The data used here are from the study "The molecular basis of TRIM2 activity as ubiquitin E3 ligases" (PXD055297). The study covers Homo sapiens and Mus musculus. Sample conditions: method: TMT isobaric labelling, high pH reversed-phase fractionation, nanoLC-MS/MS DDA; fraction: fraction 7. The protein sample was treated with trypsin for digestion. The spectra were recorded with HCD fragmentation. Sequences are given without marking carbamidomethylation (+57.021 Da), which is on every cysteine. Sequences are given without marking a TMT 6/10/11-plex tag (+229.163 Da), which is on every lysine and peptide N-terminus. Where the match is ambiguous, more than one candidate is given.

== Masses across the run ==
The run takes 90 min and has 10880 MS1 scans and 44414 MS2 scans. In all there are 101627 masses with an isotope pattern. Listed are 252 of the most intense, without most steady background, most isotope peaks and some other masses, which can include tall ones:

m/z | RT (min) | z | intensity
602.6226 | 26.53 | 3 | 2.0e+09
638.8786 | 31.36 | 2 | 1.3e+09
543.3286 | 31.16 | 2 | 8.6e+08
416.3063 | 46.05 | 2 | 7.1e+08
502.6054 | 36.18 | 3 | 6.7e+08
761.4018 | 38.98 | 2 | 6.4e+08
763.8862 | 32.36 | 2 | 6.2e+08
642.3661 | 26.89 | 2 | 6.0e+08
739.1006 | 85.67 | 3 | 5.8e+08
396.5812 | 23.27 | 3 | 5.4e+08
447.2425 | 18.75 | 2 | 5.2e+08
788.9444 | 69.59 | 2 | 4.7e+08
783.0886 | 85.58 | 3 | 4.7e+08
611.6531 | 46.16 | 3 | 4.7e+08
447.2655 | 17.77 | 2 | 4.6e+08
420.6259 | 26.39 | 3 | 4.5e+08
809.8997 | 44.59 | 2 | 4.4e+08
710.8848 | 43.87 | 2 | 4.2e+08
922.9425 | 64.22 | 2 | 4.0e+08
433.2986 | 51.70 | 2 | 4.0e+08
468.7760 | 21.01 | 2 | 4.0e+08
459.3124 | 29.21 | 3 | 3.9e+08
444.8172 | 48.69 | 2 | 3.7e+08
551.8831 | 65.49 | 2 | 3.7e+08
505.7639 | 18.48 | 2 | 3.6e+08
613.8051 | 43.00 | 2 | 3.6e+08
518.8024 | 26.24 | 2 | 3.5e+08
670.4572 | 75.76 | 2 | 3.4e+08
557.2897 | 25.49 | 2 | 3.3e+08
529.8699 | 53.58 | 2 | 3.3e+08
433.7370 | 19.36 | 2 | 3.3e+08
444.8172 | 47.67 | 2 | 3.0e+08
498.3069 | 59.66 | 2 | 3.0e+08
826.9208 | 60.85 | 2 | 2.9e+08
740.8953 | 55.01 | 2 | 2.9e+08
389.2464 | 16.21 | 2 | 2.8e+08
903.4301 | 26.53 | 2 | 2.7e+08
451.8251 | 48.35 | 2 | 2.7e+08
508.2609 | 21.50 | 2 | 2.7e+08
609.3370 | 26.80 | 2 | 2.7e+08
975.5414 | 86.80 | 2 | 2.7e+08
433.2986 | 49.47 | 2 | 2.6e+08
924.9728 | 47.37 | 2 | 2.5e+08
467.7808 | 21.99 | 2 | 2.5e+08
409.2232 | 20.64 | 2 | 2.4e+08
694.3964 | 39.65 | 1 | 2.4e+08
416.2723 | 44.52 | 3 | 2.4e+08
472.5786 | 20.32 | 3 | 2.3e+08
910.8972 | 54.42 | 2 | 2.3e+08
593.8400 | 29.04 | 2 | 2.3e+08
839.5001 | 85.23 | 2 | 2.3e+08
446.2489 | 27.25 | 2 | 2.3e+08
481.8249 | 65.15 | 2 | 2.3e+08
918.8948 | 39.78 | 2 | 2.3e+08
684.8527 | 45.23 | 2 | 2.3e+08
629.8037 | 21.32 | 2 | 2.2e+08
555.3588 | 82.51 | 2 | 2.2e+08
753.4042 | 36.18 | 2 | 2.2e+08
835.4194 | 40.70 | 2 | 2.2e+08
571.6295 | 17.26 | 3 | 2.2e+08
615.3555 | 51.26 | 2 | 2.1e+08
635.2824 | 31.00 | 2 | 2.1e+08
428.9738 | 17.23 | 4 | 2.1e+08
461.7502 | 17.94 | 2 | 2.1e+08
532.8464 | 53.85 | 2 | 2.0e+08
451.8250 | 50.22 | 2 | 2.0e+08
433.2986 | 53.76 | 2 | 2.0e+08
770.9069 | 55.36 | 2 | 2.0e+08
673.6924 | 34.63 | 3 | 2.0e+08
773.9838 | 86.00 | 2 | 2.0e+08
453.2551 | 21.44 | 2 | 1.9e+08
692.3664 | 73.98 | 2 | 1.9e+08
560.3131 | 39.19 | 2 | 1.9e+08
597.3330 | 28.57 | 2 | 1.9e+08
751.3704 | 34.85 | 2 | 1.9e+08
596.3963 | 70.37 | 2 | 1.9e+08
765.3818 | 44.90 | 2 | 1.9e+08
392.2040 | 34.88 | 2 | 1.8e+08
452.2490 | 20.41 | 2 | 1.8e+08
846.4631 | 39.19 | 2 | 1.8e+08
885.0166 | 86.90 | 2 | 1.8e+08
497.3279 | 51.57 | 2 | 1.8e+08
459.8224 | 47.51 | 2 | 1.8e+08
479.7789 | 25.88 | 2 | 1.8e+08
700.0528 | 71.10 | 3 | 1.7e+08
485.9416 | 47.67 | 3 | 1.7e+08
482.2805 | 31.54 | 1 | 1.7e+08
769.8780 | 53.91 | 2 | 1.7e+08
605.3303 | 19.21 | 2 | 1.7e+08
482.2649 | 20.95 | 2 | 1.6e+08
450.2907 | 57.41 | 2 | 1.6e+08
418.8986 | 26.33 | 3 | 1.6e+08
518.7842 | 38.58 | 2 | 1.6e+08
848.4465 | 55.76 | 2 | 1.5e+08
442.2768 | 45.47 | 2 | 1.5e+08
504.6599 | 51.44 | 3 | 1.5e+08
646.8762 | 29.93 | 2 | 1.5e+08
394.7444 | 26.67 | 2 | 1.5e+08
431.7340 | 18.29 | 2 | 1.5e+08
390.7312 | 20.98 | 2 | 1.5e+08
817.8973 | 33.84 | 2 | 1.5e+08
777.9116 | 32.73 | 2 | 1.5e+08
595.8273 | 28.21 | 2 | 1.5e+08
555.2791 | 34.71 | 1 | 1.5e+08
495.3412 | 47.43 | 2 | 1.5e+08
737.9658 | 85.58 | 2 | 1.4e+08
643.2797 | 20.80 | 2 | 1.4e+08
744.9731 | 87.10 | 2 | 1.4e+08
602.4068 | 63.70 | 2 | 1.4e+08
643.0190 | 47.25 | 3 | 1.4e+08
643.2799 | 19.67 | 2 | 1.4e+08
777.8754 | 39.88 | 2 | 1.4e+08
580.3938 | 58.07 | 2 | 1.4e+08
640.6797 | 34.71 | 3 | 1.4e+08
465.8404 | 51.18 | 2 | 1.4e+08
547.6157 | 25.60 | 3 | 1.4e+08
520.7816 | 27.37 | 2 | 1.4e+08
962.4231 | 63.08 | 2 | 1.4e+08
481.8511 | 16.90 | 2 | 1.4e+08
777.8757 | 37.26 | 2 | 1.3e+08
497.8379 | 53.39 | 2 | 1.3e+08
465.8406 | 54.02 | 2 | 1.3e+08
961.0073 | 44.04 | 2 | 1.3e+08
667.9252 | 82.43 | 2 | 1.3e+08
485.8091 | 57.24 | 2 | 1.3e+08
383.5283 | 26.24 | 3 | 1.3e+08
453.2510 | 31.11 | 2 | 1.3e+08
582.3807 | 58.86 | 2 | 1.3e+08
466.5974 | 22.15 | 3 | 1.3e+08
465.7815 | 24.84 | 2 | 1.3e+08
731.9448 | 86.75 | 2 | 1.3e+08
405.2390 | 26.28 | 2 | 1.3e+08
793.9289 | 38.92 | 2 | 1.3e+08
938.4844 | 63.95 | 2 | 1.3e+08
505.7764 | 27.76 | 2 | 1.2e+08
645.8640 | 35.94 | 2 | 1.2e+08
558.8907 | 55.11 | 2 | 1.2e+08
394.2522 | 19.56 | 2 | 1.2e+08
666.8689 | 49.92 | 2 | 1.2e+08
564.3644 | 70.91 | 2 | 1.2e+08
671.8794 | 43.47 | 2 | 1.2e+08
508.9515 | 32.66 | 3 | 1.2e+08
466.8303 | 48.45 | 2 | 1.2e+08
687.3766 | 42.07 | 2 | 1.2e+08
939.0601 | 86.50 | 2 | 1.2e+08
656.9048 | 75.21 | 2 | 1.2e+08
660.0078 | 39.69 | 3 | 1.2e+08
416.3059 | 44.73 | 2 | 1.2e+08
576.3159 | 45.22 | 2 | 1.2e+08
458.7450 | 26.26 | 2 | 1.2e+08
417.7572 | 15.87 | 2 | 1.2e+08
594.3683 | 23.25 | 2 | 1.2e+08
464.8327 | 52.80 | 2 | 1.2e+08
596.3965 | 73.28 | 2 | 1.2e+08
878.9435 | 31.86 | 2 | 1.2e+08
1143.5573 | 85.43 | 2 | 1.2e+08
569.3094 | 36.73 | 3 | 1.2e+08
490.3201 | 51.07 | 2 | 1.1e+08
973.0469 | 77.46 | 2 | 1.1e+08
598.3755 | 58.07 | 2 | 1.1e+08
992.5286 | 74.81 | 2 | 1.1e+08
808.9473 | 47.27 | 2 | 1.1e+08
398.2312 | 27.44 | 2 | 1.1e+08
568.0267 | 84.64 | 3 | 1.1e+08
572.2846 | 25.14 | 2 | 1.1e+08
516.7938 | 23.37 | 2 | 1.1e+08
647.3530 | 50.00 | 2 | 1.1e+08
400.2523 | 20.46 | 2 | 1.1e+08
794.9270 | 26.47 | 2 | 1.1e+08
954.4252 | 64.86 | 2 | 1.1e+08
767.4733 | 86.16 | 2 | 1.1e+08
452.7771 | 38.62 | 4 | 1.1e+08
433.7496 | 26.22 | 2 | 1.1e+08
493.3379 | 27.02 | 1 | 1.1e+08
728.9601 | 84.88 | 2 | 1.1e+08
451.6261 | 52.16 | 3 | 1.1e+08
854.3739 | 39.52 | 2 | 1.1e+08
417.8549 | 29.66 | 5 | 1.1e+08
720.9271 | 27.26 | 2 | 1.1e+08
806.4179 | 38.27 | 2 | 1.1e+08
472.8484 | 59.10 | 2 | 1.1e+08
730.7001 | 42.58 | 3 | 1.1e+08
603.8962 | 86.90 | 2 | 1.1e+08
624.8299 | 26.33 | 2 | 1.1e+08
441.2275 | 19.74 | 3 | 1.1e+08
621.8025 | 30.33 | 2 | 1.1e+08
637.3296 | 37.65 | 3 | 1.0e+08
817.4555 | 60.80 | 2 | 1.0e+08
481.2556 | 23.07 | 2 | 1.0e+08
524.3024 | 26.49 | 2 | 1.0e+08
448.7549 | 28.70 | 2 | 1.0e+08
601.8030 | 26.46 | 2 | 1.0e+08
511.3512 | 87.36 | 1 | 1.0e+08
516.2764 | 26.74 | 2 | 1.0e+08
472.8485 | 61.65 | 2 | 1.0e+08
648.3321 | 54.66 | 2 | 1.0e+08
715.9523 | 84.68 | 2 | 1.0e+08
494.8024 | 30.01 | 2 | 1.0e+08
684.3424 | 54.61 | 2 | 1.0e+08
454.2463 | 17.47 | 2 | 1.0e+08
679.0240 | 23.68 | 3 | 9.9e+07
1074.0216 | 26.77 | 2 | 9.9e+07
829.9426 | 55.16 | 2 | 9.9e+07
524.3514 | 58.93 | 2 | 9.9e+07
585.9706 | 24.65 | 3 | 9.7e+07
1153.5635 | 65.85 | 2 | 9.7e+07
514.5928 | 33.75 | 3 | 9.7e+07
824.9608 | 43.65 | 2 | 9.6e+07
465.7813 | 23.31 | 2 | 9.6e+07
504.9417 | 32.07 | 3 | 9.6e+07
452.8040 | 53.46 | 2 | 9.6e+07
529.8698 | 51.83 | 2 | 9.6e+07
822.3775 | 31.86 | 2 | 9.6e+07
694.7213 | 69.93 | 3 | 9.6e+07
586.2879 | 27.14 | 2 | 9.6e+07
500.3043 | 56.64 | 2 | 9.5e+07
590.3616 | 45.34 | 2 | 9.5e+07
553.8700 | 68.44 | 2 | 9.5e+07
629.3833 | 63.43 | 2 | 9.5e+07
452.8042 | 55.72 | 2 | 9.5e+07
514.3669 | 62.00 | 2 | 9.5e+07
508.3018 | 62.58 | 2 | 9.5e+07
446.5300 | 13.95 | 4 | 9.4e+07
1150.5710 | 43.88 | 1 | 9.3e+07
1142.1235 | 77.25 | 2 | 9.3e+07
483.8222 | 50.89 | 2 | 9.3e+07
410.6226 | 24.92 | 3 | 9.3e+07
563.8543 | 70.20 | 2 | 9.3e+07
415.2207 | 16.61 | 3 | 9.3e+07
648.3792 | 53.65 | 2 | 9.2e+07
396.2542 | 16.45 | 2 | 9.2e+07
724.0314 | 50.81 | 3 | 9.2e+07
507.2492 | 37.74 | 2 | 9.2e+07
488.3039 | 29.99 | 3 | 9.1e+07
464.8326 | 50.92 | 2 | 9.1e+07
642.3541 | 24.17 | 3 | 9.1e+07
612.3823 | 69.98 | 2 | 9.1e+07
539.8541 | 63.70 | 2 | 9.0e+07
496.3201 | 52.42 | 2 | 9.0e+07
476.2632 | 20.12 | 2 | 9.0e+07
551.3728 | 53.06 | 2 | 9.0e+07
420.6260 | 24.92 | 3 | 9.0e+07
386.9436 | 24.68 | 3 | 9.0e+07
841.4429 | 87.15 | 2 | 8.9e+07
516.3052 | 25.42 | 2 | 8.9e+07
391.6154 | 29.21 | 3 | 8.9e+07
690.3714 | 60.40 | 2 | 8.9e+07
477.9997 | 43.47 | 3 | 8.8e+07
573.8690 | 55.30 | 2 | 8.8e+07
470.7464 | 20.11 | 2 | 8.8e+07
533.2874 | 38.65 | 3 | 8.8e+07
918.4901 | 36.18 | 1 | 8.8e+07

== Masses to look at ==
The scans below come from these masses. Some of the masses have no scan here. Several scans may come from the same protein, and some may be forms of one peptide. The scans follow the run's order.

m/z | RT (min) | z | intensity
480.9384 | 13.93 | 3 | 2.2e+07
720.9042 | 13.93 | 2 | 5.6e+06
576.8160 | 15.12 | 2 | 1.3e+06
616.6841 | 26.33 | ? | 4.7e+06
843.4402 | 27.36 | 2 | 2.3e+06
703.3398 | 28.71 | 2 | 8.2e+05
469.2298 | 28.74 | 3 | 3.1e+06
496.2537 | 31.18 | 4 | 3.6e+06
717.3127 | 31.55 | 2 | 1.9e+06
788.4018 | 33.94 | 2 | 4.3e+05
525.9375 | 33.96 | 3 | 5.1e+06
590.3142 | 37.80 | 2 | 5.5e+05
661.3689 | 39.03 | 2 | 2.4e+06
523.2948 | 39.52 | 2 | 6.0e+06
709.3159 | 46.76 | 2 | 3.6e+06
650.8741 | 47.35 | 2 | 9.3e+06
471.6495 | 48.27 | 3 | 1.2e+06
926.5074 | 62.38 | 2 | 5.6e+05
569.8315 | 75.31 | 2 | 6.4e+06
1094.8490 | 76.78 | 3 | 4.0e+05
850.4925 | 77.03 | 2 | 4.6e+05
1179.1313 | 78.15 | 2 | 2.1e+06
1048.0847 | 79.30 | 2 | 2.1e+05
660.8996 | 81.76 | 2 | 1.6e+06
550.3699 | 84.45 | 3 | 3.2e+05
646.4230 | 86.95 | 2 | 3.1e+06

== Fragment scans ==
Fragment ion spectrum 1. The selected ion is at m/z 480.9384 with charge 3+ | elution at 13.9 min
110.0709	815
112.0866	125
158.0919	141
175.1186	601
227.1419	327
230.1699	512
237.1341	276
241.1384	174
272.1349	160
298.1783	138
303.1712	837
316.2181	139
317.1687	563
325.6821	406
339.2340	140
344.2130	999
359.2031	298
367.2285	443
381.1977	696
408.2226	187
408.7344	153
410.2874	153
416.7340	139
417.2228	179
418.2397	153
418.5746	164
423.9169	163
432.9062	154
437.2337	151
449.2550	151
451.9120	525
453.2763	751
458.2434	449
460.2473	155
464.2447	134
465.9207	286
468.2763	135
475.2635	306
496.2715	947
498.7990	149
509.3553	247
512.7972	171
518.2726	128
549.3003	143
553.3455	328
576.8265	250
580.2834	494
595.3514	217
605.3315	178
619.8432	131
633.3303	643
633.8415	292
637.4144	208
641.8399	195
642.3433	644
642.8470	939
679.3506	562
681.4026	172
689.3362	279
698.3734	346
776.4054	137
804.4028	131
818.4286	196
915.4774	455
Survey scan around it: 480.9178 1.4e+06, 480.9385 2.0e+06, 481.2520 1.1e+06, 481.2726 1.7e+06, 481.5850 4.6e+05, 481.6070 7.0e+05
Candidate peptides:
  NHPR(me2)VYQNR [very likely, 85%]
  something else [long shot, 15%]
Protein: Thyroid hormone receptor-associated protein 3 (Thrap3, Q569Z6)
Assignments: 344.2130 b1; 110.0709 immonium H; 453.2763 a2; 175.1186 y1; 679.3506 y5; 230.1699 cleaved tag; 580.2834 y4; 475.2635 precursor-NH3+++; 633.8415 b8++; 576.8265 b7++; 417.2228 y3; 241.1384 b2++; 512.7972 b6++; 272.1349 y2-NH3; 549.3003 y8++; 158.0919 y1-NH3; 316.2181 a1; 464.2447 b2-NH3; 112.0866 immonium R-NH3

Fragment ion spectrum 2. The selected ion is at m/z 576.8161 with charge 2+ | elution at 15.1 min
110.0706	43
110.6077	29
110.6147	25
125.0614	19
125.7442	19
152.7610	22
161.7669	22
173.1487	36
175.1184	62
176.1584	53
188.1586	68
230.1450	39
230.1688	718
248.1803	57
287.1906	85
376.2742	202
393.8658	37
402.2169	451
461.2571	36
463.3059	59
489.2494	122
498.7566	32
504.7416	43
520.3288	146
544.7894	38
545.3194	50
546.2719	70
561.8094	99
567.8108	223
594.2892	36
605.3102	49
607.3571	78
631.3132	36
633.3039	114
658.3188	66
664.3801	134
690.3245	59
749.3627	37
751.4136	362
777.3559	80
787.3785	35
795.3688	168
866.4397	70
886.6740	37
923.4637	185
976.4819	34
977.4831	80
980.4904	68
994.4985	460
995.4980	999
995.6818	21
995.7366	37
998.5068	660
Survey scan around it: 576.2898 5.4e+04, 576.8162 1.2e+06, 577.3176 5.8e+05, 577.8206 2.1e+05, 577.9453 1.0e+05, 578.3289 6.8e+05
Candidate peptides:
  GDSGSGSK [near certain, 99%]
Protein: Microtubule-actin cross-linking factor 1, isoforms 1/2/3/4 (Macf1, Q9QXZ0)
Assignments: 230.1688 cleaved tag; 402.2169 b2; 751.4136 y6; 567.8108 precursor-H2O++; 376.2742 y1; 520.3288 y3; 664.3801 y5; 489.2494 b3; 633.3039 b5; 287.1906 b1; 777.3559 b7; 607.3571 y4; 866.4397 y7; 546.2719 b4; 463.3059 y2; 690.3245 b6; 605.3102 a5; 749.3627 a7; 461.2571 a3

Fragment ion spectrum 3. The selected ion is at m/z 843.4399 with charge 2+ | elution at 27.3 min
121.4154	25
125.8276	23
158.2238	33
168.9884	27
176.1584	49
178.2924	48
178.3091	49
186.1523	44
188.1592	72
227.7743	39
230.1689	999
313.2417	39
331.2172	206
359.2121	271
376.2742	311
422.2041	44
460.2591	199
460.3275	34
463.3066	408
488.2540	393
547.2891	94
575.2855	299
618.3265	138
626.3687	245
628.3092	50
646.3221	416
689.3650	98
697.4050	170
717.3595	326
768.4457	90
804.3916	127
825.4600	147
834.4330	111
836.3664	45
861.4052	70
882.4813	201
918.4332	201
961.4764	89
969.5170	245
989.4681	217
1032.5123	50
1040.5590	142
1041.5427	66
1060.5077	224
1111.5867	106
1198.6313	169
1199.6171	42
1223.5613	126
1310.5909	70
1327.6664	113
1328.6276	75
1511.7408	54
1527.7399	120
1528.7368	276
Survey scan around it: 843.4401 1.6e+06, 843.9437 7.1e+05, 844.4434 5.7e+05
Candidate peptides:
  EESAASGGAAYSK [near certain, 99%]
Protein: Thyroid hormone receptor-associated protein 3 (Thrap3, Q569Z6)
Assignments: 230.1689 cleaved tag; 646.3221 b4; 463.3066 y2; 488.2540 b2; 717.3595 b5; 376.2742 y1; 575.2855 b3; 359.2121 b1; 626.3687 y3; 969.5170 y8; 1060.5077 b10; 989.4681 b9; 331.2172 a1; 918.4332 b8; 882.4813 y7; 460.2591 a2; 697.4050 y4; 1198.6313 y11; 825.4600 y6; 1040.5590 y9; 618.3265 a4; 804.3916 b6; 1223.5613 b11; 1327.6664 y12; 834.4330 precursor-H2O++; 1111.5867 y10; 689.3650 a5; 547.2891 a3; 768.4457 y5; 961.4764 a9; 1310.5909 b12; 861.4052 b7; 628.3092 b4-H2O; 1032.5123 a10

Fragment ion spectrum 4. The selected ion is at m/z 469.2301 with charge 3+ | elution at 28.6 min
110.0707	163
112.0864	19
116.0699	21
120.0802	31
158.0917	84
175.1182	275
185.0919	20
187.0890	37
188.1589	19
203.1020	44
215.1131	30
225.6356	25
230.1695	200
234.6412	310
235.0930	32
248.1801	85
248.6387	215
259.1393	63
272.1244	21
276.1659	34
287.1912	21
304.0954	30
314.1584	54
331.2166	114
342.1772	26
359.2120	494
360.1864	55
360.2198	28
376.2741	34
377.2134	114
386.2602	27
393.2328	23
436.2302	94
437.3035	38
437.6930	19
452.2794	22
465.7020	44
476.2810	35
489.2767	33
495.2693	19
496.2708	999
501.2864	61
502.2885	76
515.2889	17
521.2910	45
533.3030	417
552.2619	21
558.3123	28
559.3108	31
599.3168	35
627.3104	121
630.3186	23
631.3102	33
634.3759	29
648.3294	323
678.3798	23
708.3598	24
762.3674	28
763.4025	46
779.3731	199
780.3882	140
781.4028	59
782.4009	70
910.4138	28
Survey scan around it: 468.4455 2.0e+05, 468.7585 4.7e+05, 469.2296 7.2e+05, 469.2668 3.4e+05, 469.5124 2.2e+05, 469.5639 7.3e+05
Candidate peptides:
  EHMMDGVTTR [near certain, 99%]
Protein: Protein kinase C alpha type (PRKCA, P17252, Homo sapiens)
Assignments: 496.2708 b2; 359.2120 b1; 533.3030 y5; 648.3294 y6; 175.1182 y1; 248.6387 b2++; 230.1695 cleaved tag; 779.3731 y7; 110.0707 immonium H; 627.3104 b3; 377.2134 y3; 331.2166 a1; 158.0917 y1-NH3; 259.1393 y2-NH3; 360.1864 y3-NH3; 314.1584 b3++; 465.7020 b6++; 203.1020 internal TT; 599.3168 a3; 476.2810 y4; 276.1659 y2; 304.0954 internal MDG; 910.4138 y8; 630.3186 y6-H2O; 272.1244 internal DGV; 185.0919 internal TT-H2O; 112.0864 immonium R-NH3; 515.2889 y5-H2O

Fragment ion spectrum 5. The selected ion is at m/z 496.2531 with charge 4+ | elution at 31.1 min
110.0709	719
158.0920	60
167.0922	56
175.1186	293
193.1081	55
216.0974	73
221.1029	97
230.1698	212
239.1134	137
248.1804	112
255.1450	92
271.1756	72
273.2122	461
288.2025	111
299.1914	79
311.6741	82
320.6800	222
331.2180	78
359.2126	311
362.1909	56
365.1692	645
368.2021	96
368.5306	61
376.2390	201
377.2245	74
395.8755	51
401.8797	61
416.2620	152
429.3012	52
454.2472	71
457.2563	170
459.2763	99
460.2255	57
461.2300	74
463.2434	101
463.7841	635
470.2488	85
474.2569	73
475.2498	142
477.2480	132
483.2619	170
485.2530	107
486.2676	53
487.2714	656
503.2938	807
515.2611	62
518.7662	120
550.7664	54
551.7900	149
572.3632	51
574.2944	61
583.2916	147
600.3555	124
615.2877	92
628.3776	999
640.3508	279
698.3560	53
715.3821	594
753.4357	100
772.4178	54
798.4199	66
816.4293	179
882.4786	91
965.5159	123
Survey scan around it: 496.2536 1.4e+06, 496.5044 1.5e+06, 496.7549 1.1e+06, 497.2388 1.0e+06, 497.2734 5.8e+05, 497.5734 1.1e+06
Candidate peptides:
  EQLDTHM(ox)ELHSQLR [near certain, 99%]
Protein: Microtubule-actin cross-linking factor 1, isoforms 1/2/3/4 (Macf1, Q9QXZ0)
Assignments: 503.2938 y4; 110.0709 immonium H; 487.2714 b2; 715.3821 b4; 359.2126 b1; 175.1186 y1; 640.3508 y5; 320.6800 y5++; 230.1698 cleaved tag; 816.4293 b5; 483.2619 y8-CH4SO++; 416.2620 y3; 239.1134 internal TH; 477.2480 b6++; 600.3555 b3; 965.5159 y8-CH4SO; 288.2025 y2; 753.4357 y6; 459.2763 a2; 221.1029 internal TH-H2O; 615.2877 b8++; 882.4786 y7; 470.2488 b2-NH3; 311.6741 y5-H2O++; 331.2180 a1; 377.2245 y6++; 216.0974 internal SQ; 271.1756 y2-NH3; 798.4199 b5-H2O; 515.2611 y8++; 158.0920 y1-NH3; 550.7664 b7++; 698.3560 b4-NH3; 486.2676 y4-NH3; 572.3632 a3

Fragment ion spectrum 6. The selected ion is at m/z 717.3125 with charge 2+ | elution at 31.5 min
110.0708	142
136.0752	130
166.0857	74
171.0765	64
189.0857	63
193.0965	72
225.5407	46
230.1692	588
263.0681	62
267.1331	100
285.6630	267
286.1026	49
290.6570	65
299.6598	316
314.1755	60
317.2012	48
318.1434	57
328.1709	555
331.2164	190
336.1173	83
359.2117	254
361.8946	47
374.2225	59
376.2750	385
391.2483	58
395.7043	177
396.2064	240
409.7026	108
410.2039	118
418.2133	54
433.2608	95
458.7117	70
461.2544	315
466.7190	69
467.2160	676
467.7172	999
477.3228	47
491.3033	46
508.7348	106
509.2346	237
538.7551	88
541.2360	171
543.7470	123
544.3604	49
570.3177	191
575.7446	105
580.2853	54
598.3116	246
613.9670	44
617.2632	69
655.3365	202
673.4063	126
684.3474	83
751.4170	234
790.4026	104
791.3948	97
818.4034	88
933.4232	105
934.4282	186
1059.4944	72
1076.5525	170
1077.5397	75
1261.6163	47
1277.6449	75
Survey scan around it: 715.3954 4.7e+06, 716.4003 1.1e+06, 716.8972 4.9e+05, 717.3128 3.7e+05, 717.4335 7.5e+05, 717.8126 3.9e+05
Candidate peptides:
  SGSHGYDM(ox)STF [near certain, 99%]
Protein: Clathrin coat assembly protein AP180 (Snap91, Q61548)
Assignments: 467.2160 b7++; 230.1692 cleaved tag; 328.1709 b5++; 461.2544 b3; 598.3116 b4; 655.3365 b5; 570.3177 a4; 110.0708 immonium H; 136.0752 immonium Y; 409.7026 b6++; 933.4232 b7; 790.4026 a6; 267.1331 y2; 433.2608 a3; 818.4034 b6; 336.1173 internal GYD; 166.0857 y1; 374.2225 b2; 317.2012 b1

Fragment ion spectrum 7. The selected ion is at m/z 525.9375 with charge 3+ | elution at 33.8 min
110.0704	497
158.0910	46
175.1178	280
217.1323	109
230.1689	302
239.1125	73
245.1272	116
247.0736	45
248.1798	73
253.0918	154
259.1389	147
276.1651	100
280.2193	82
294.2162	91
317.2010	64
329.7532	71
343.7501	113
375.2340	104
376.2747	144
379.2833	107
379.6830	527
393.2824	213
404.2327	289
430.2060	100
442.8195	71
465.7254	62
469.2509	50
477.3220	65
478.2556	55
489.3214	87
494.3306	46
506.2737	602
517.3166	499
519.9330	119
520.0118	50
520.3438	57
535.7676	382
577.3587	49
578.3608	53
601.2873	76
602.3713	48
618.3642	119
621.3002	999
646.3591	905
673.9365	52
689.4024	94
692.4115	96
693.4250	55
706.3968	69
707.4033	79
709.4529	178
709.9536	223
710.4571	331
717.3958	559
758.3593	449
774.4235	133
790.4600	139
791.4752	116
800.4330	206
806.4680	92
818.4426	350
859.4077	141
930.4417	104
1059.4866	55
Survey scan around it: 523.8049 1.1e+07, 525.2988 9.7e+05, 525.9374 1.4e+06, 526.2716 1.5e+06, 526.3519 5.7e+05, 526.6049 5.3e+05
Candidate peptides:
  SSLEATHDMVTR [near certain, 99%]
Protein: Microtubule-actin cross-linking factor 1, isoforms 1/2/3/4 (Macf1, Q9QXZ0)
Assignments: 621.3002 y5; 646.3591 b4; 506.2737 y4; 717.3958 b5; 379.6830 y6++; 517.3166 b3; 110.0704 immonium H; 758.3593 y6; 535.7676 b8++; 818.4426 b6; 230.1689 cleaved tag; 404.2327 b2; 175.1178 y1; 800.4330 b6-H2O; 253.0918 internal HD; 259.1389 y2-NH3; 859.4077 y7; 519.9330 precursor-H2O+++; 618.3642 a4; 245.1272 y4-NH3++; 375.2340 y3; 930.4417 y8; 276.1651 y2; 430.2060 y7++; 689.4024 a5; 489.3214 a3; 601.2873 b9++; 239.1125 internal TH; 317.2010 b1; 465.7254 y8++; 1059.4866 y9; 478.2556 b7++; 469.2509 b7-H2O++; 158.0910 y1-NH3; 247.0736 internal DM

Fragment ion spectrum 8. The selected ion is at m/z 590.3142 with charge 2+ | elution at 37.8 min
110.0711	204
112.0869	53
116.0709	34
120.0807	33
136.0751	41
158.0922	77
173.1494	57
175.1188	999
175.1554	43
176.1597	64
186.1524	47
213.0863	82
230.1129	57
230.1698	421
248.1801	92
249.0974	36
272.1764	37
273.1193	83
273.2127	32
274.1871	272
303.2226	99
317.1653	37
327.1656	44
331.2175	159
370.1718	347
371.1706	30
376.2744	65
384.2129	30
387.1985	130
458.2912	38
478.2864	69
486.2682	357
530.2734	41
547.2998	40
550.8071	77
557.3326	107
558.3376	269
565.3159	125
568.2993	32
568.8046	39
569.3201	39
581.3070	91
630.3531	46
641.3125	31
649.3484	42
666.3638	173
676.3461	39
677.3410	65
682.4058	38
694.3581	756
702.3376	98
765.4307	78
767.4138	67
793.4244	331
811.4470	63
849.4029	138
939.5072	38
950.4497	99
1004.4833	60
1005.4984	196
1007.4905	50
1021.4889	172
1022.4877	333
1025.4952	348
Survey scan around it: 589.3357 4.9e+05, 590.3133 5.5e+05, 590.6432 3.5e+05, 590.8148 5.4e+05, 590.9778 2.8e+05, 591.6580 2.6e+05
Candidate peptides:
  TFSEVPDR [near certain, 99%]
Protein: Transmembrane protein 119 (Tmem119, Q8R138)
Assignments: 175.1188 y1; 694.3581 b4; 230.1698 cleaved tag; 486.2682 y4; 370.1718 y3-NH3; 793.4244 b5; 1005.4984 b7; 666.3638 a4; 331.2175 b1; 849.4029 y7; 387.1985 y3; 565.3159 b3; 303.2226 a1; 702.3376 y6; 581.3070 precursor-H2O++; 273.1193 y2-NH3; 213.0863 internal PD; 765.4307 a5; 158.0922 y1-NH3; 478.2864 b2; 112.0869 immonium R-NH3; 547.2998 b3-H2O; 676.3461 b4-H2O; 120.0807 immonium F

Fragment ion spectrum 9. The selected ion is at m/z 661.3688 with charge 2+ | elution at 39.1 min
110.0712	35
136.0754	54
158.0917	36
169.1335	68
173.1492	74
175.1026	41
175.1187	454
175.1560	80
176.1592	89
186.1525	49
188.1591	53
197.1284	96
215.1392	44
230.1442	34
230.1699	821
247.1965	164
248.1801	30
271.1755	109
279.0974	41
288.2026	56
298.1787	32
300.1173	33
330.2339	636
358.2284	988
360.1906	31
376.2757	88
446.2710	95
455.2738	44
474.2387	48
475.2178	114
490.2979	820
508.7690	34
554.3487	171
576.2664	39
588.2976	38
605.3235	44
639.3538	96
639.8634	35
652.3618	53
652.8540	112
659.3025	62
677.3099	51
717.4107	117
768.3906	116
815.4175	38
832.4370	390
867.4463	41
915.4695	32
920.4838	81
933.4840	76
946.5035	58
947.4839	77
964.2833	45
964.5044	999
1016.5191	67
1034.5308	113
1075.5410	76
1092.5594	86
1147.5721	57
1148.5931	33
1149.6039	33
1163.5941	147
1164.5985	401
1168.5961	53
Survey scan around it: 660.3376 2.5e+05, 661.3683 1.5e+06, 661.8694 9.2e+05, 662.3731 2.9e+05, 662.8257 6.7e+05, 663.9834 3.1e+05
Candidate peptides:
  QPVYDTTIR [near certain, 99%]
Protein: Microtubule-actin cross-linking factor 1, isoforms 1/2/3/4 (Macf1, Q9QXZ0)
Assignments: 964.5044 y8; 358.2284 b1; 230.1699 cleaved tag; 490.2979 y4; 330.2339 a1; 175.1187 y1; 832.4370 b5; 554.3487 b3; 717.4107 b4; 768.3906 y6; 475.2178 internal PVYD; 1034.5308 b7; 652.8540 precursor-NH3++; 271.1755 y2-NH3; 197.1284 internal PV; 947.4839 y8-NH3; 933.4840 b6; 169.1335 internal PV-CO; 1016.5191 b7-H2O; 946.5035 y8-H2O; 288.2026 y2; 136.0754 immonium Y; 652.3618 precursor-H2O++; 677.3099 internal PVYDTT; 474.2387 y8-NH3++; 605.3235 y5; 215.1392 internal TI; 455.2738 b2; 867.4463 y7; 279.0974 internal YD; 576.2664 internal PVYDT; 815.4175 b5-NH3; 588.2976 y5-NH3; 158.0917 y1-NH3; 915.4695 b6-H2O; 360.1906 internal PVY

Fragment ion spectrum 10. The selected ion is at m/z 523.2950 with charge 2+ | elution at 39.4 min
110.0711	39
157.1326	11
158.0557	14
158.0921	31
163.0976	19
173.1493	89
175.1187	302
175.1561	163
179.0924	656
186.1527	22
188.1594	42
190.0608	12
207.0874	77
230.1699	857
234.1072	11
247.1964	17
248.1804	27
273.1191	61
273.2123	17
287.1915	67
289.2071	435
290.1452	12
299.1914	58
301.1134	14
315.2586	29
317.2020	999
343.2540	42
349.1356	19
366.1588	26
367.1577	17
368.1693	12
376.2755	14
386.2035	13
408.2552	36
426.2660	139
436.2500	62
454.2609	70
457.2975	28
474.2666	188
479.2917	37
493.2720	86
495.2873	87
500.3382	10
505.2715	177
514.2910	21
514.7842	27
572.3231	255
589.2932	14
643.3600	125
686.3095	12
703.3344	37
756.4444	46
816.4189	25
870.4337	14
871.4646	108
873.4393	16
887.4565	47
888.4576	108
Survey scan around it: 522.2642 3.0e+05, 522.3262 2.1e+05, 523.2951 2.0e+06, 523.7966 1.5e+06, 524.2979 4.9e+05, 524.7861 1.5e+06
Candidate peptides:
  LNDALDR [near certain, 99%]
Protein: Microtubule-actin cross-linking factor 1, isoforms 1/2/3/4 (Macf1, Q9QXZ0) (or a close relative)
Assignments: 230.1699 cleaved tag; 175.1187 y1; 572.3231 b3; 474.2666 y4; 643.3600 b4; 871.4646 b6; 273.1191 y2-NH3; 756.4444 b5; 343.2540 b1; 703.3344 y6; 158.0921 y1-NH3; 315.2586 a1; 457.2975 b2; 514.7842 precursor-NH3++; 514.2910 precursor-H2O++; 301.1134 internal NDA; 589.2932 y5; 386.2035 y3-NH3; 686.3095 y6-NH3; 290.1452 y2

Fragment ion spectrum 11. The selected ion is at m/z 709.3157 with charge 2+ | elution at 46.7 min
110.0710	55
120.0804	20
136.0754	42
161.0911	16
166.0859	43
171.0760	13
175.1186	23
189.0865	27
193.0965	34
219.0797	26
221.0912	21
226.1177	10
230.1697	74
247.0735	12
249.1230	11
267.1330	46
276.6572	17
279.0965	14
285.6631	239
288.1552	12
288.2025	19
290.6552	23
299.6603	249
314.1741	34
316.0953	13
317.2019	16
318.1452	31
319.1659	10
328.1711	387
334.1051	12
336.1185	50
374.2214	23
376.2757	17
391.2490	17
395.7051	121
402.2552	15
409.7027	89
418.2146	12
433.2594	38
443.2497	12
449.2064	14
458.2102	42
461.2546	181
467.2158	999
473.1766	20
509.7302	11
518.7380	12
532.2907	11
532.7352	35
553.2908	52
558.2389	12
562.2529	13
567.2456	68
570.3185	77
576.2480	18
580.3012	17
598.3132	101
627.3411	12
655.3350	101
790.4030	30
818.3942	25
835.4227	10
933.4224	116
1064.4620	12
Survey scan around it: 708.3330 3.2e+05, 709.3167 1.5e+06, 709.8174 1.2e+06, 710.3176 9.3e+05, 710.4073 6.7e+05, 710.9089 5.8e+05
Against scan 6, the neutral mass is about 15.99 Da lighter. Shared peaks include that scan's b5, b5++, b6, b6++, b7, b7++, y1 and y2.
Candidate peptides:
  SGSHGYDMSTF [near certain, 99%]
Protein: Clathrin coat assembly protein AP180 (Snap91, Q61548)
Assignments: 467.2158 b7++; 328.1711 b5++; 461.2546 b3; 933.4224 b7; 655.3350 b5; 598.3132 b4; 409.7027 b6++; 570.3185 a4; 230.1697 cleaved tag; 567.2456 b9-H2O++; 110.0710 immonium H; 336.1185 internal GYD; 267.1330 y2; 166.0859 y1; 136.0754 immonium Y; 458.2102 b7-H2O++; 433.2594 a3; 532.7352 b8++; 193.0965 internal GY-CO; 790.4030 a6; 189.0865 internal ST; 219.0797 internal MS; 818.3942 b6; 374.2214 b2; 221.0912 internal GY; 473.1766 internal HGYD; 120.0804 immonium F; 576.2480 b9++; 580.3012 b4-H2O; 317.2019 b1; 161.0911 internal ST-CO; 279.0965 internal YD; 316.0953 internal DMS-H2O; 171.0760 internal ST-H2O; 1064.4620 b8; 627.3411 a5; 334.1051 internal DMS; 247.0735 internal DM; 249.1230 y2-H2O; 319.1659 b5-H2O++

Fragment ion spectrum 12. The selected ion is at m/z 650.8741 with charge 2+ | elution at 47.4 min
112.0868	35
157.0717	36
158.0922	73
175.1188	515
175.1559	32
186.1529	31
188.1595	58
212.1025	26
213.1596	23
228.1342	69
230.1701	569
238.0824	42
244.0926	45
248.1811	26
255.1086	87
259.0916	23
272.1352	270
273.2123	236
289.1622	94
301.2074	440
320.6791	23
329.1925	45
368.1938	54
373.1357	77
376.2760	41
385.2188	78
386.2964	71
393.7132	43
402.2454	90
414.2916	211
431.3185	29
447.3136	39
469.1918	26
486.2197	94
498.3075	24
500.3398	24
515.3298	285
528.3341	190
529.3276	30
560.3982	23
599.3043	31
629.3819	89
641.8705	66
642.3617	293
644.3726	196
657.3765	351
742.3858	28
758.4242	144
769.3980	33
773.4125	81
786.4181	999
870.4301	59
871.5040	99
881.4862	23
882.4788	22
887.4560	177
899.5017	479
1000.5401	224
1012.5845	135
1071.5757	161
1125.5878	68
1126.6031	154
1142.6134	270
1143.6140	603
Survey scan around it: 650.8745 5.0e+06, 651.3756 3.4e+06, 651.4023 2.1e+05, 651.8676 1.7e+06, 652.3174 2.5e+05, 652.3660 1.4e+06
Candidate peptides:
  ALNEEIINR [near certain, 99%]
Protein: Microtubule-actin cross-linking factor 1, isoforms 1/2/3/4 (Macf1, Q9QXZ0)
Assignments: 786.4181 b5; 230.1701 cleaved tag; 175.1188 y1; 899.5017 b6; 301.2074 b1; 657.3765 b4; 642.3617 precursor-NH3++; 515.3298 y4; 272.1352 y2-NH3; 273.2123 a1; 1000.5401 y8; 414.2916 b2; 644.3726 y5; 528.3341 b3; 887.4560 y7; 758.4242 a5; 1012.5845 b7; 871.5040 a6; 289.1622 y2; 486.2197 internal LNEE; 402.2454 y3; 629.3819 a4; 773.4125 y6; 385.2188 y3-NH3; 373.1357 internal NEE; 158.0922 y1-NH3; 386.2964 a2; 228.1342 internal LN; 641.8705 precursor-H2O++; 870.4301 y7-NH3; 244.0926 internal NE; 112.0868 immonium R-NH3; 769.3980 b5-NH3; 498.3075 y4-NH3; 500.3398 a3; 881.4862 b6-H2O; 259.0916 internal EE; 882.4788 b6-NH3

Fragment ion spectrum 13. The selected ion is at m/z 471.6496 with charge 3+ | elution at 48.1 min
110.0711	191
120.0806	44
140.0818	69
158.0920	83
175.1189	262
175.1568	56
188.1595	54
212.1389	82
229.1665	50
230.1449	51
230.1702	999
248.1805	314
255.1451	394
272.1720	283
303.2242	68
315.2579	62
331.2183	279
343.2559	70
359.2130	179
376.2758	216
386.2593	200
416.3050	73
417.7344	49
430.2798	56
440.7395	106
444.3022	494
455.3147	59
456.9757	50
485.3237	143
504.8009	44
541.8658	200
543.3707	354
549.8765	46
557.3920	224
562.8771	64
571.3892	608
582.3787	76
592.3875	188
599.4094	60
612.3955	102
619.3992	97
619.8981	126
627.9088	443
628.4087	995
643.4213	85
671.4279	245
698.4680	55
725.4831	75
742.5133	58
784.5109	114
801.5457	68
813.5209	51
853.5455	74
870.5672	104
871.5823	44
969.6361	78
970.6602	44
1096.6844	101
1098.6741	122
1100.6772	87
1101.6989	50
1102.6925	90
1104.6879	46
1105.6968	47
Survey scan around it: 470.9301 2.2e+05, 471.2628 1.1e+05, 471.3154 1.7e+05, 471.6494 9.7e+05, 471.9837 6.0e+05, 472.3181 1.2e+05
Candidate peptides:
  TIVQLKPR [near certain, 99%]
Protein: Microtubule-actin cross-linking factor 1, isoforms 1/2/3/4 (Macf1, Q9QXZ0)
Assignments: 230.1702 cleaved tag; 571.3892 b6++; 444.3022 b2; 255.1451 y2-NH3; 543.3707 b3; 272.1720 y2; 331.2183 b1; 175.1189 y1; 671.4279 b4; 541.8658 y7++; 485.3237 y6++; 784.5109 b5; 870.5672 y5; 158.0920 y1-NH3; 969.6361 y6; 725.4831 y4-NH3; 853.5455 y5-NH3; 416.3050 a2; 303.2242 a1; 562.8771 b6-NH3++; 599.4094 internal QLK; 455.3147 internal KP; 742.5133 y4

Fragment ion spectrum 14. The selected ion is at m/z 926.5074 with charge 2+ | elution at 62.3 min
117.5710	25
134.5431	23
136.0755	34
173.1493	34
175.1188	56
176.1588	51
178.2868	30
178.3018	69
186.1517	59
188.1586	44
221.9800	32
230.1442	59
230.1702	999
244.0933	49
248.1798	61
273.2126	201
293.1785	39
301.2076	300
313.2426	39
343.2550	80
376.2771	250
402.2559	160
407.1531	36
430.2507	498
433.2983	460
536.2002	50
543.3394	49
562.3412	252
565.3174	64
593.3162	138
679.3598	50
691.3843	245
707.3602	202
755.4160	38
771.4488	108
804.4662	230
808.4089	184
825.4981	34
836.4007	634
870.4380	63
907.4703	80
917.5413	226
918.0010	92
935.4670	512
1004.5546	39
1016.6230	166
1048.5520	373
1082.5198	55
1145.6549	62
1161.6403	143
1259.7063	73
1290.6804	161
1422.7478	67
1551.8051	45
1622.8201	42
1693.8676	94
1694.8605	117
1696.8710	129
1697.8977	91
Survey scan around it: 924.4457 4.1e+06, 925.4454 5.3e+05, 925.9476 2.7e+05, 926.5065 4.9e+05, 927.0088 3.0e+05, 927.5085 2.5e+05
Candidate peptides:
  AEYNEVLLEEGK [near certain, 99%]
Protein: Receptor-interacting serine/threonine-protein kinase 1 (Ripk1, Q60855)
Assignments: 230.1702 cleaved tag; 836.4007 b5; 935.4670 b6; 430.2507 b2; 433.2983 y2; 1048.5520 b7; 301.2076 b1; 562.3412 y3; 376.2771 y1; 691.3843 y4; 804.4662 y5; 917.5413 y6; 707.3602 b4; 273.2126 a1; 808.4089 a5; 1016.6230 y7; 1290.6804 b9; 402.2559 a2; 1161.6403 b8; 593.3162 b3; 918.0010 precursor-NH3++; 907.4703 a6; 1259.7063 y9; 565.3174 a3; 1145.6549 y8; 679.3598 a4; 536.2002 internal EYNE; 244.0933 internal NE; 1551.8051 y11; 136.0755 immonium Y

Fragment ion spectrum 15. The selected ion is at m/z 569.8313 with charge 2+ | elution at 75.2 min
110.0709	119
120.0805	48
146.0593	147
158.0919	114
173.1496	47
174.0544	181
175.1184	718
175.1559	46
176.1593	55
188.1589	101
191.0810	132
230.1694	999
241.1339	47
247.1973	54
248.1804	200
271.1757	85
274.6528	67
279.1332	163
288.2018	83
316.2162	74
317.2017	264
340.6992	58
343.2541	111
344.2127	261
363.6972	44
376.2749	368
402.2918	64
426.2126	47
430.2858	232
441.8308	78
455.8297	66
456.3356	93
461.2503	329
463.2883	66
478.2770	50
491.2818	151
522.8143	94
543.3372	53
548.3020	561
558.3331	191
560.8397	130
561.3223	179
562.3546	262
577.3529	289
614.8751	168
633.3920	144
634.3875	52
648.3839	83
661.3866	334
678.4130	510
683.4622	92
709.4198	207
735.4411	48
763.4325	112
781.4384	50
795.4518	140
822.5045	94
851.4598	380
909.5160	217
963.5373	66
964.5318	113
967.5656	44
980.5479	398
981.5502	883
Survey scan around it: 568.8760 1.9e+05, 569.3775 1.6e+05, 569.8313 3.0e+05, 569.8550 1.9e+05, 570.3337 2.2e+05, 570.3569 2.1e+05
Candidate peptides:
  NFGIW(kyn)LR [very likely, 90%]
Protein: Large ribosomal subunit protein eL20 (Rpl18a, P62717)
Assignments: 230.1694 cleaved tag; 175.1184 y1; 548.3020 b3; 851.4598 b5; 661.3866 b4; 461.2503 y3-NH3; 344.2127 b1; 561.3223 precursor-NH3++; 491.2818 b2; 633.3920 a4; 795.4518 y6; 158.0919 y1-NH3; 271.1757 y2-NH3; 648.3839 y5; 288.2018 y2; 316.2162 a1; 463.2883 a2; 478.2770 y3; 120.0805 immonium F

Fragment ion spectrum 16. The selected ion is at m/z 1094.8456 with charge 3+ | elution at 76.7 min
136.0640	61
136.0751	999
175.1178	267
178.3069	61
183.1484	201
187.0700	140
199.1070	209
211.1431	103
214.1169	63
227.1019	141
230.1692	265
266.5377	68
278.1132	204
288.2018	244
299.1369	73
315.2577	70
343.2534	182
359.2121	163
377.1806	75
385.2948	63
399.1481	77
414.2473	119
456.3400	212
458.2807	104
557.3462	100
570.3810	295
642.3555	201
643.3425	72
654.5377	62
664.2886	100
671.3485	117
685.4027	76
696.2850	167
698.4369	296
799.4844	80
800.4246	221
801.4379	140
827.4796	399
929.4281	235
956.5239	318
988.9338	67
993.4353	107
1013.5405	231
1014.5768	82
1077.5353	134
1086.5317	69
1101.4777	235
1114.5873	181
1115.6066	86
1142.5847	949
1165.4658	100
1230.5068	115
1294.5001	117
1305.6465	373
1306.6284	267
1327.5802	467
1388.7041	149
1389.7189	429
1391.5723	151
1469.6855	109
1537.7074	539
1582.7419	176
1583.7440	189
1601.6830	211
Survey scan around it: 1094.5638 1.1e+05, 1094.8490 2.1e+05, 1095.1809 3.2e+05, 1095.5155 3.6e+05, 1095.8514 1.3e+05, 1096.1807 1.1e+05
Candidate peptides:
  LLNQEEGEYYNVPIPEGDEEGNM(ox)ELR [near certain, 99%]
Protein: Protein kinase C alpha type (PRKCA, P17252, Homo sapiens)
Assignments: 136.0751 immonium Y; 1142.5847 b8; 1537.7074 y14-CH4SO; 827.4796 b5; 1305.6465 b9; 956.5239 b6; 698.4369 b4; 570.3810 b3; 175.1178 y1; 230.1692 cleaved tag; 288.2018 y2; 929.4281 y8-CH4SO; 1101.4777 y10-CH4SO; 1013.5405 b7; 456.3400 b2; 1601.6830 y14; 199.1070 internal PE-CO; 278.1132 internal YN; 183.1484 internal PI-CO; 1583.7440 b11 M+1; 343.2534 b1; 1114.5873 a8; 1582.7419 b11; 696.2850 y12++; 1391.5723 y12; 227.1019 internal PE; 187.0700 internal EG; 1294.5001 y11; 671.3485 y6-CH4SO; 993.4353 y8; 211.1431 internal PI; 1165.4658 y10; 664.2886 y12-CH4SO++; 799.4844 a5; 399.1481 internal PEGD; 377.1806 internal YNV; 315.2577 a1; 214.1169 internal NV

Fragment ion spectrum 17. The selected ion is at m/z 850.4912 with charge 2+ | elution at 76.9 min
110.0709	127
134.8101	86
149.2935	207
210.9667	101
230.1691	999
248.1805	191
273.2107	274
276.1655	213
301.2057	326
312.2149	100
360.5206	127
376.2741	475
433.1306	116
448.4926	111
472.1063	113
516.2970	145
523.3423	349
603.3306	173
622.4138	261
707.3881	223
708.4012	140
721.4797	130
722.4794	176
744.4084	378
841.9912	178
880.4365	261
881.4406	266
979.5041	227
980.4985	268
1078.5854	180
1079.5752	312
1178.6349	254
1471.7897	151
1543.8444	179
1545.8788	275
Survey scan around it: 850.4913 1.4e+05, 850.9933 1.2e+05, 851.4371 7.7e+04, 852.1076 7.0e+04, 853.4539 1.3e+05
Candidate peptides:
  ATNSSW(kyn)VVVFK [very likely, 90%]
Protein: Clathrin coat assembly protein AP180 (Snap91, Q61548)
Assignments: 230.1691 cleaved tag; 376.2741 y1; 523.3423 y2; 301.2057 b1; 273.2107 a1; 881.4406 b6 M+1; 622.4138 y3; 880.4365 b6; 979.5041 b7; 1078.5854 b8; 841.9912 precursor-NH3++; 603.3306 b4; 516.2970 b3; 721.4797 y4

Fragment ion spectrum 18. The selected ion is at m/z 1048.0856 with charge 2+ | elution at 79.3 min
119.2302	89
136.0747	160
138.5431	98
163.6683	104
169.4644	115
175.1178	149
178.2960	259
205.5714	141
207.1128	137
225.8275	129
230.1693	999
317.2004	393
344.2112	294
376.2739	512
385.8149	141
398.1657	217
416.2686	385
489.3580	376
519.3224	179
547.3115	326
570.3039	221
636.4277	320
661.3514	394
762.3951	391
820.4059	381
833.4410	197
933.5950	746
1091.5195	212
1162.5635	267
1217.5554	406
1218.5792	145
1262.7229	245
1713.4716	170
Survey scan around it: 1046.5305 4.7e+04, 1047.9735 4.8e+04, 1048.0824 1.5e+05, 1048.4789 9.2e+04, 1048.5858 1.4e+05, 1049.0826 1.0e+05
Candidate peptides:
  SVMNTAGNSAPSLFLK [near certain, 99%]
Protein: CCR4-NOT transcription complex subunit 10 (Cnot10, Q8BH15)
Assignments: 230.1693 cleaved tag; 933.5950 y6; 376.2739 y1; 661.3514 b4; 317.2004 b1; 762.3951 b5; 416.2686 b2; 489.3580 y2; 547.3115 b3; 636.4277 y3; 1162.5635 b10; 1262.7229 y10; 1091.5195 b9; 833.4410 b6; 519.3224 a3

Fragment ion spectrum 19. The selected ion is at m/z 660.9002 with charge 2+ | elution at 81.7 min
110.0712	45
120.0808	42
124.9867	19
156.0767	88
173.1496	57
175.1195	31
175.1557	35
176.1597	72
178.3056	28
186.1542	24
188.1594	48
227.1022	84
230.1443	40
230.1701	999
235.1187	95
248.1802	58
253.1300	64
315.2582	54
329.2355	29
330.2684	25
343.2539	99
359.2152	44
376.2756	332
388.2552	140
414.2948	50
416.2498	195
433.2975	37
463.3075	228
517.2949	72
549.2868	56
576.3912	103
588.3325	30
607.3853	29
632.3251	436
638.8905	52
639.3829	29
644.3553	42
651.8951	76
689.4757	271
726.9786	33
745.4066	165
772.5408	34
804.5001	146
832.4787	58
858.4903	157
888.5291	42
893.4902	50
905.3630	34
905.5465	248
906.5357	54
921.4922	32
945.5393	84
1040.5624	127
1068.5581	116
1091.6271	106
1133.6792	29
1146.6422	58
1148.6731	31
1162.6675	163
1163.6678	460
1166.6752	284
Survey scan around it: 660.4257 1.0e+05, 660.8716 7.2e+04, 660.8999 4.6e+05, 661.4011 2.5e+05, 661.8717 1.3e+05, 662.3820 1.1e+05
Candidate peptides:
  WTDLLSK [near certain, 99%]
Protein: Microtubule-actin cross-linking factor 1, isoforms 1/2/3/4 (Macf1, Q9QXZ0)
Assignments: 230.1701 cleaved tag; 632.3251 b3; 376.2756 y1; 689.4757 y4; 905.5465 y6; 463.3075 y2; 416.2498 b1; 745.4066 b4; 858.4903 b5; 804.5001 y5; 388.2552 a1; 576.3912 y3; 651.8951 precursor-H2O++; 517.2949 b2; 888.5291 y6-NH3

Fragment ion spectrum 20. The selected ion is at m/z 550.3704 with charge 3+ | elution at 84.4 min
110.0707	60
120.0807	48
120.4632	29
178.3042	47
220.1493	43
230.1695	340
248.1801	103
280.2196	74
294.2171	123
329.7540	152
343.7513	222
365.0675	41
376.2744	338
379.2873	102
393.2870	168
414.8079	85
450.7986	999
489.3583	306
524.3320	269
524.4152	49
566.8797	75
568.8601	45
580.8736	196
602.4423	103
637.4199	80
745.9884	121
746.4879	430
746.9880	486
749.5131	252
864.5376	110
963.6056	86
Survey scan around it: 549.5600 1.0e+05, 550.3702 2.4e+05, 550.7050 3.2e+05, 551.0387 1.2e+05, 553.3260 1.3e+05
Candidate peptides:
  KVVDFLLK [near certain, 99%]
Protein: Lysophosphatidylcholine acyltransferase 1 (Lpcat1, Q3TFD2)
Assignments: 450.7986 b4++; 230.1695 cleaved tag; 376.2744 y1; 489.3583 y2; 524.3320 b5++; 749.5131 y4; 343.7513 b2++; 580.8736 b6++; 393.2870 b3++; 294.2171 b1++; 864.5376 y5; 602.4423 y3; 963.6056 y6; 637.4199 b7++; 120.0807 immonium F

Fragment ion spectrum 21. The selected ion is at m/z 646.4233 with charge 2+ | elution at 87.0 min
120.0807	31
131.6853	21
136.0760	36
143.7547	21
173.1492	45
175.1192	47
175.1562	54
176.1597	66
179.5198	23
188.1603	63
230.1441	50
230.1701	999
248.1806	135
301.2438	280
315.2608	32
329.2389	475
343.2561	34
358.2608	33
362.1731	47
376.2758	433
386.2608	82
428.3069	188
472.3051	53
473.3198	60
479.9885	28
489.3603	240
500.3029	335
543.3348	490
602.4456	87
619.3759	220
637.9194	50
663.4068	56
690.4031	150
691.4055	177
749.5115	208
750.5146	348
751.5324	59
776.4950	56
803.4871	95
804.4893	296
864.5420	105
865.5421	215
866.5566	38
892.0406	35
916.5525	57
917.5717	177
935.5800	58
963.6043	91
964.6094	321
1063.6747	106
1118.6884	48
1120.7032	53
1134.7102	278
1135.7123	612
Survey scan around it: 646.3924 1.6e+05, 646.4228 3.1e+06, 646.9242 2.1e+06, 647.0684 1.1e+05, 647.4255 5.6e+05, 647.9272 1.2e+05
Against scan 20, this peptide measures about 357.26 Da lighter. The peaks in common include scan 20's y1, y2, y3, y4, y5 and y6.
Candidate peptides:
  VVDFLLK [near certain, 99%]
Protein: Lysophosphatidylcholine acyltransferase 1 (Lpcat1, Q3TFD2)
Assignments: 230.1701 cleaved tag; 543.3348 b3; 329.2389 b1; 376.2758 y1; 301.2438 a1; 489.3603 y2; 749.5115 y4; 428.3069 b2; 690.4031 b4; 864.5420 y5; 803.4871 b5; 963.6043 y6; 602.4456 y3; 362.1731 internal VDF; 120.0807 immonium F

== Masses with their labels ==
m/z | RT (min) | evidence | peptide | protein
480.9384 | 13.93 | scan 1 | NHPR(me2)VYQNR | Thrap3
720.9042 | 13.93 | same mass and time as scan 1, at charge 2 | NHPR(me2)VYQNR | Thrap3
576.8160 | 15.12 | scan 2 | GDSGSGSK | Macf1
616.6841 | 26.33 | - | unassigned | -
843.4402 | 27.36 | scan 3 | EESAASGGAAYSK | Thrap3
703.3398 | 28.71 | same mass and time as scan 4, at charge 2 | EHMMDGVTTR | PRKCA
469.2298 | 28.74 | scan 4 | EHMMDGVTTR | PRKCA
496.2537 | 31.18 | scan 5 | EQLDTHM(ox)ELHSQLR | Macf1
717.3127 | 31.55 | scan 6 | SGSHGYDM(ox)STF | Snap91
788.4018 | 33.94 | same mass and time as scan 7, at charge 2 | SSLEATHDMVTR | Macf1
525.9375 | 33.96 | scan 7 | SSLEATHDMVTR | Macf1
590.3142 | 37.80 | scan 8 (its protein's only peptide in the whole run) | TFSEVPDR | Tmem119 (rests on one peptide)
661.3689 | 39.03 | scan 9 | QPVYDTTIR | Macf1
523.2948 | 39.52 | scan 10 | LNDALDR | Macf1 (or a close relative)
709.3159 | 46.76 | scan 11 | SGSHGYDMSTF | Snap91
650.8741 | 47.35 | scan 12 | ALNEEIINR | Macf1
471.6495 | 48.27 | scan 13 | TIVQLKPR | Macf1
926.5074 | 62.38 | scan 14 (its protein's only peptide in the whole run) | AEYNEVLLEEGK | Ripk1 (rests on one peptide)
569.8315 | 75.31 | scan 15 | NFGIW(kyn)LR | Rpl18a
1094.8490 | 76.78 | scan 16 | LLNQEEGEYYNVPIPEGDEEGNM(ox)ELR | PRKCA
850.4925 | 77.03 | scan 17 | ATNSSW(kyn)VVVFK | Snap91
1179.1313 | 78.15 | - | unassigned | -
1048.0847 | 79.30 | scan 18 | SVMNTAGNSAPSLFLK | Cnot10
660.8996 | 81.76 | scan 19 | WTDLLSK | Macf1
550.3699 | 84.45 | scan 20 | KVVDFLLK | Lpcat1
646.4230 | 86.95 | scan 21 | VVDFLLK | Lpcat1

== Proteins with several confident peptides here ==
- Scans 1 and 3: 2 peptides of Thyroid hormone receptor-associated protein 3 (Thrap3, Q569Z6). These scans cover residues 63-71 and 334-346 of its 951 residues.
- Scans 2, 5, 7, 9, 10, 12, 13 and 19: 8 peptides of Microtubule-actin cross-linking factor 1, isoforms 1/2/3/4 (Macf1, Q9QXZ0). These scans cover residues 854-861, 4129-4140, 5393-5399, 5457-5465, 6326-6339, 6360-6367, 6561-6569 and 6966-6972 of its 7354 residues. 1 of the peptides could also come from a close relative.
- Scans 4 and 16: 2 peptides of Protein kinase C alpha type (PRKCA, P17252, Homo sapiens). These scans cover residues 277-302 and 487-496 of its 672 residues.
- Scans 6, 11 and 17: 2 peptides of Clathrin coat assembly protein AP180 (Snap91, Q61548). These scans cover residues 67-77 and 113-123 of its 901 residues.
- Scans 20 and 21: 2 peptides of Lysophosphatidylcholine acyltransferase 1 (Lpcat1, Q3TFD2). These scans cover residues 93-100 of its 534 residues.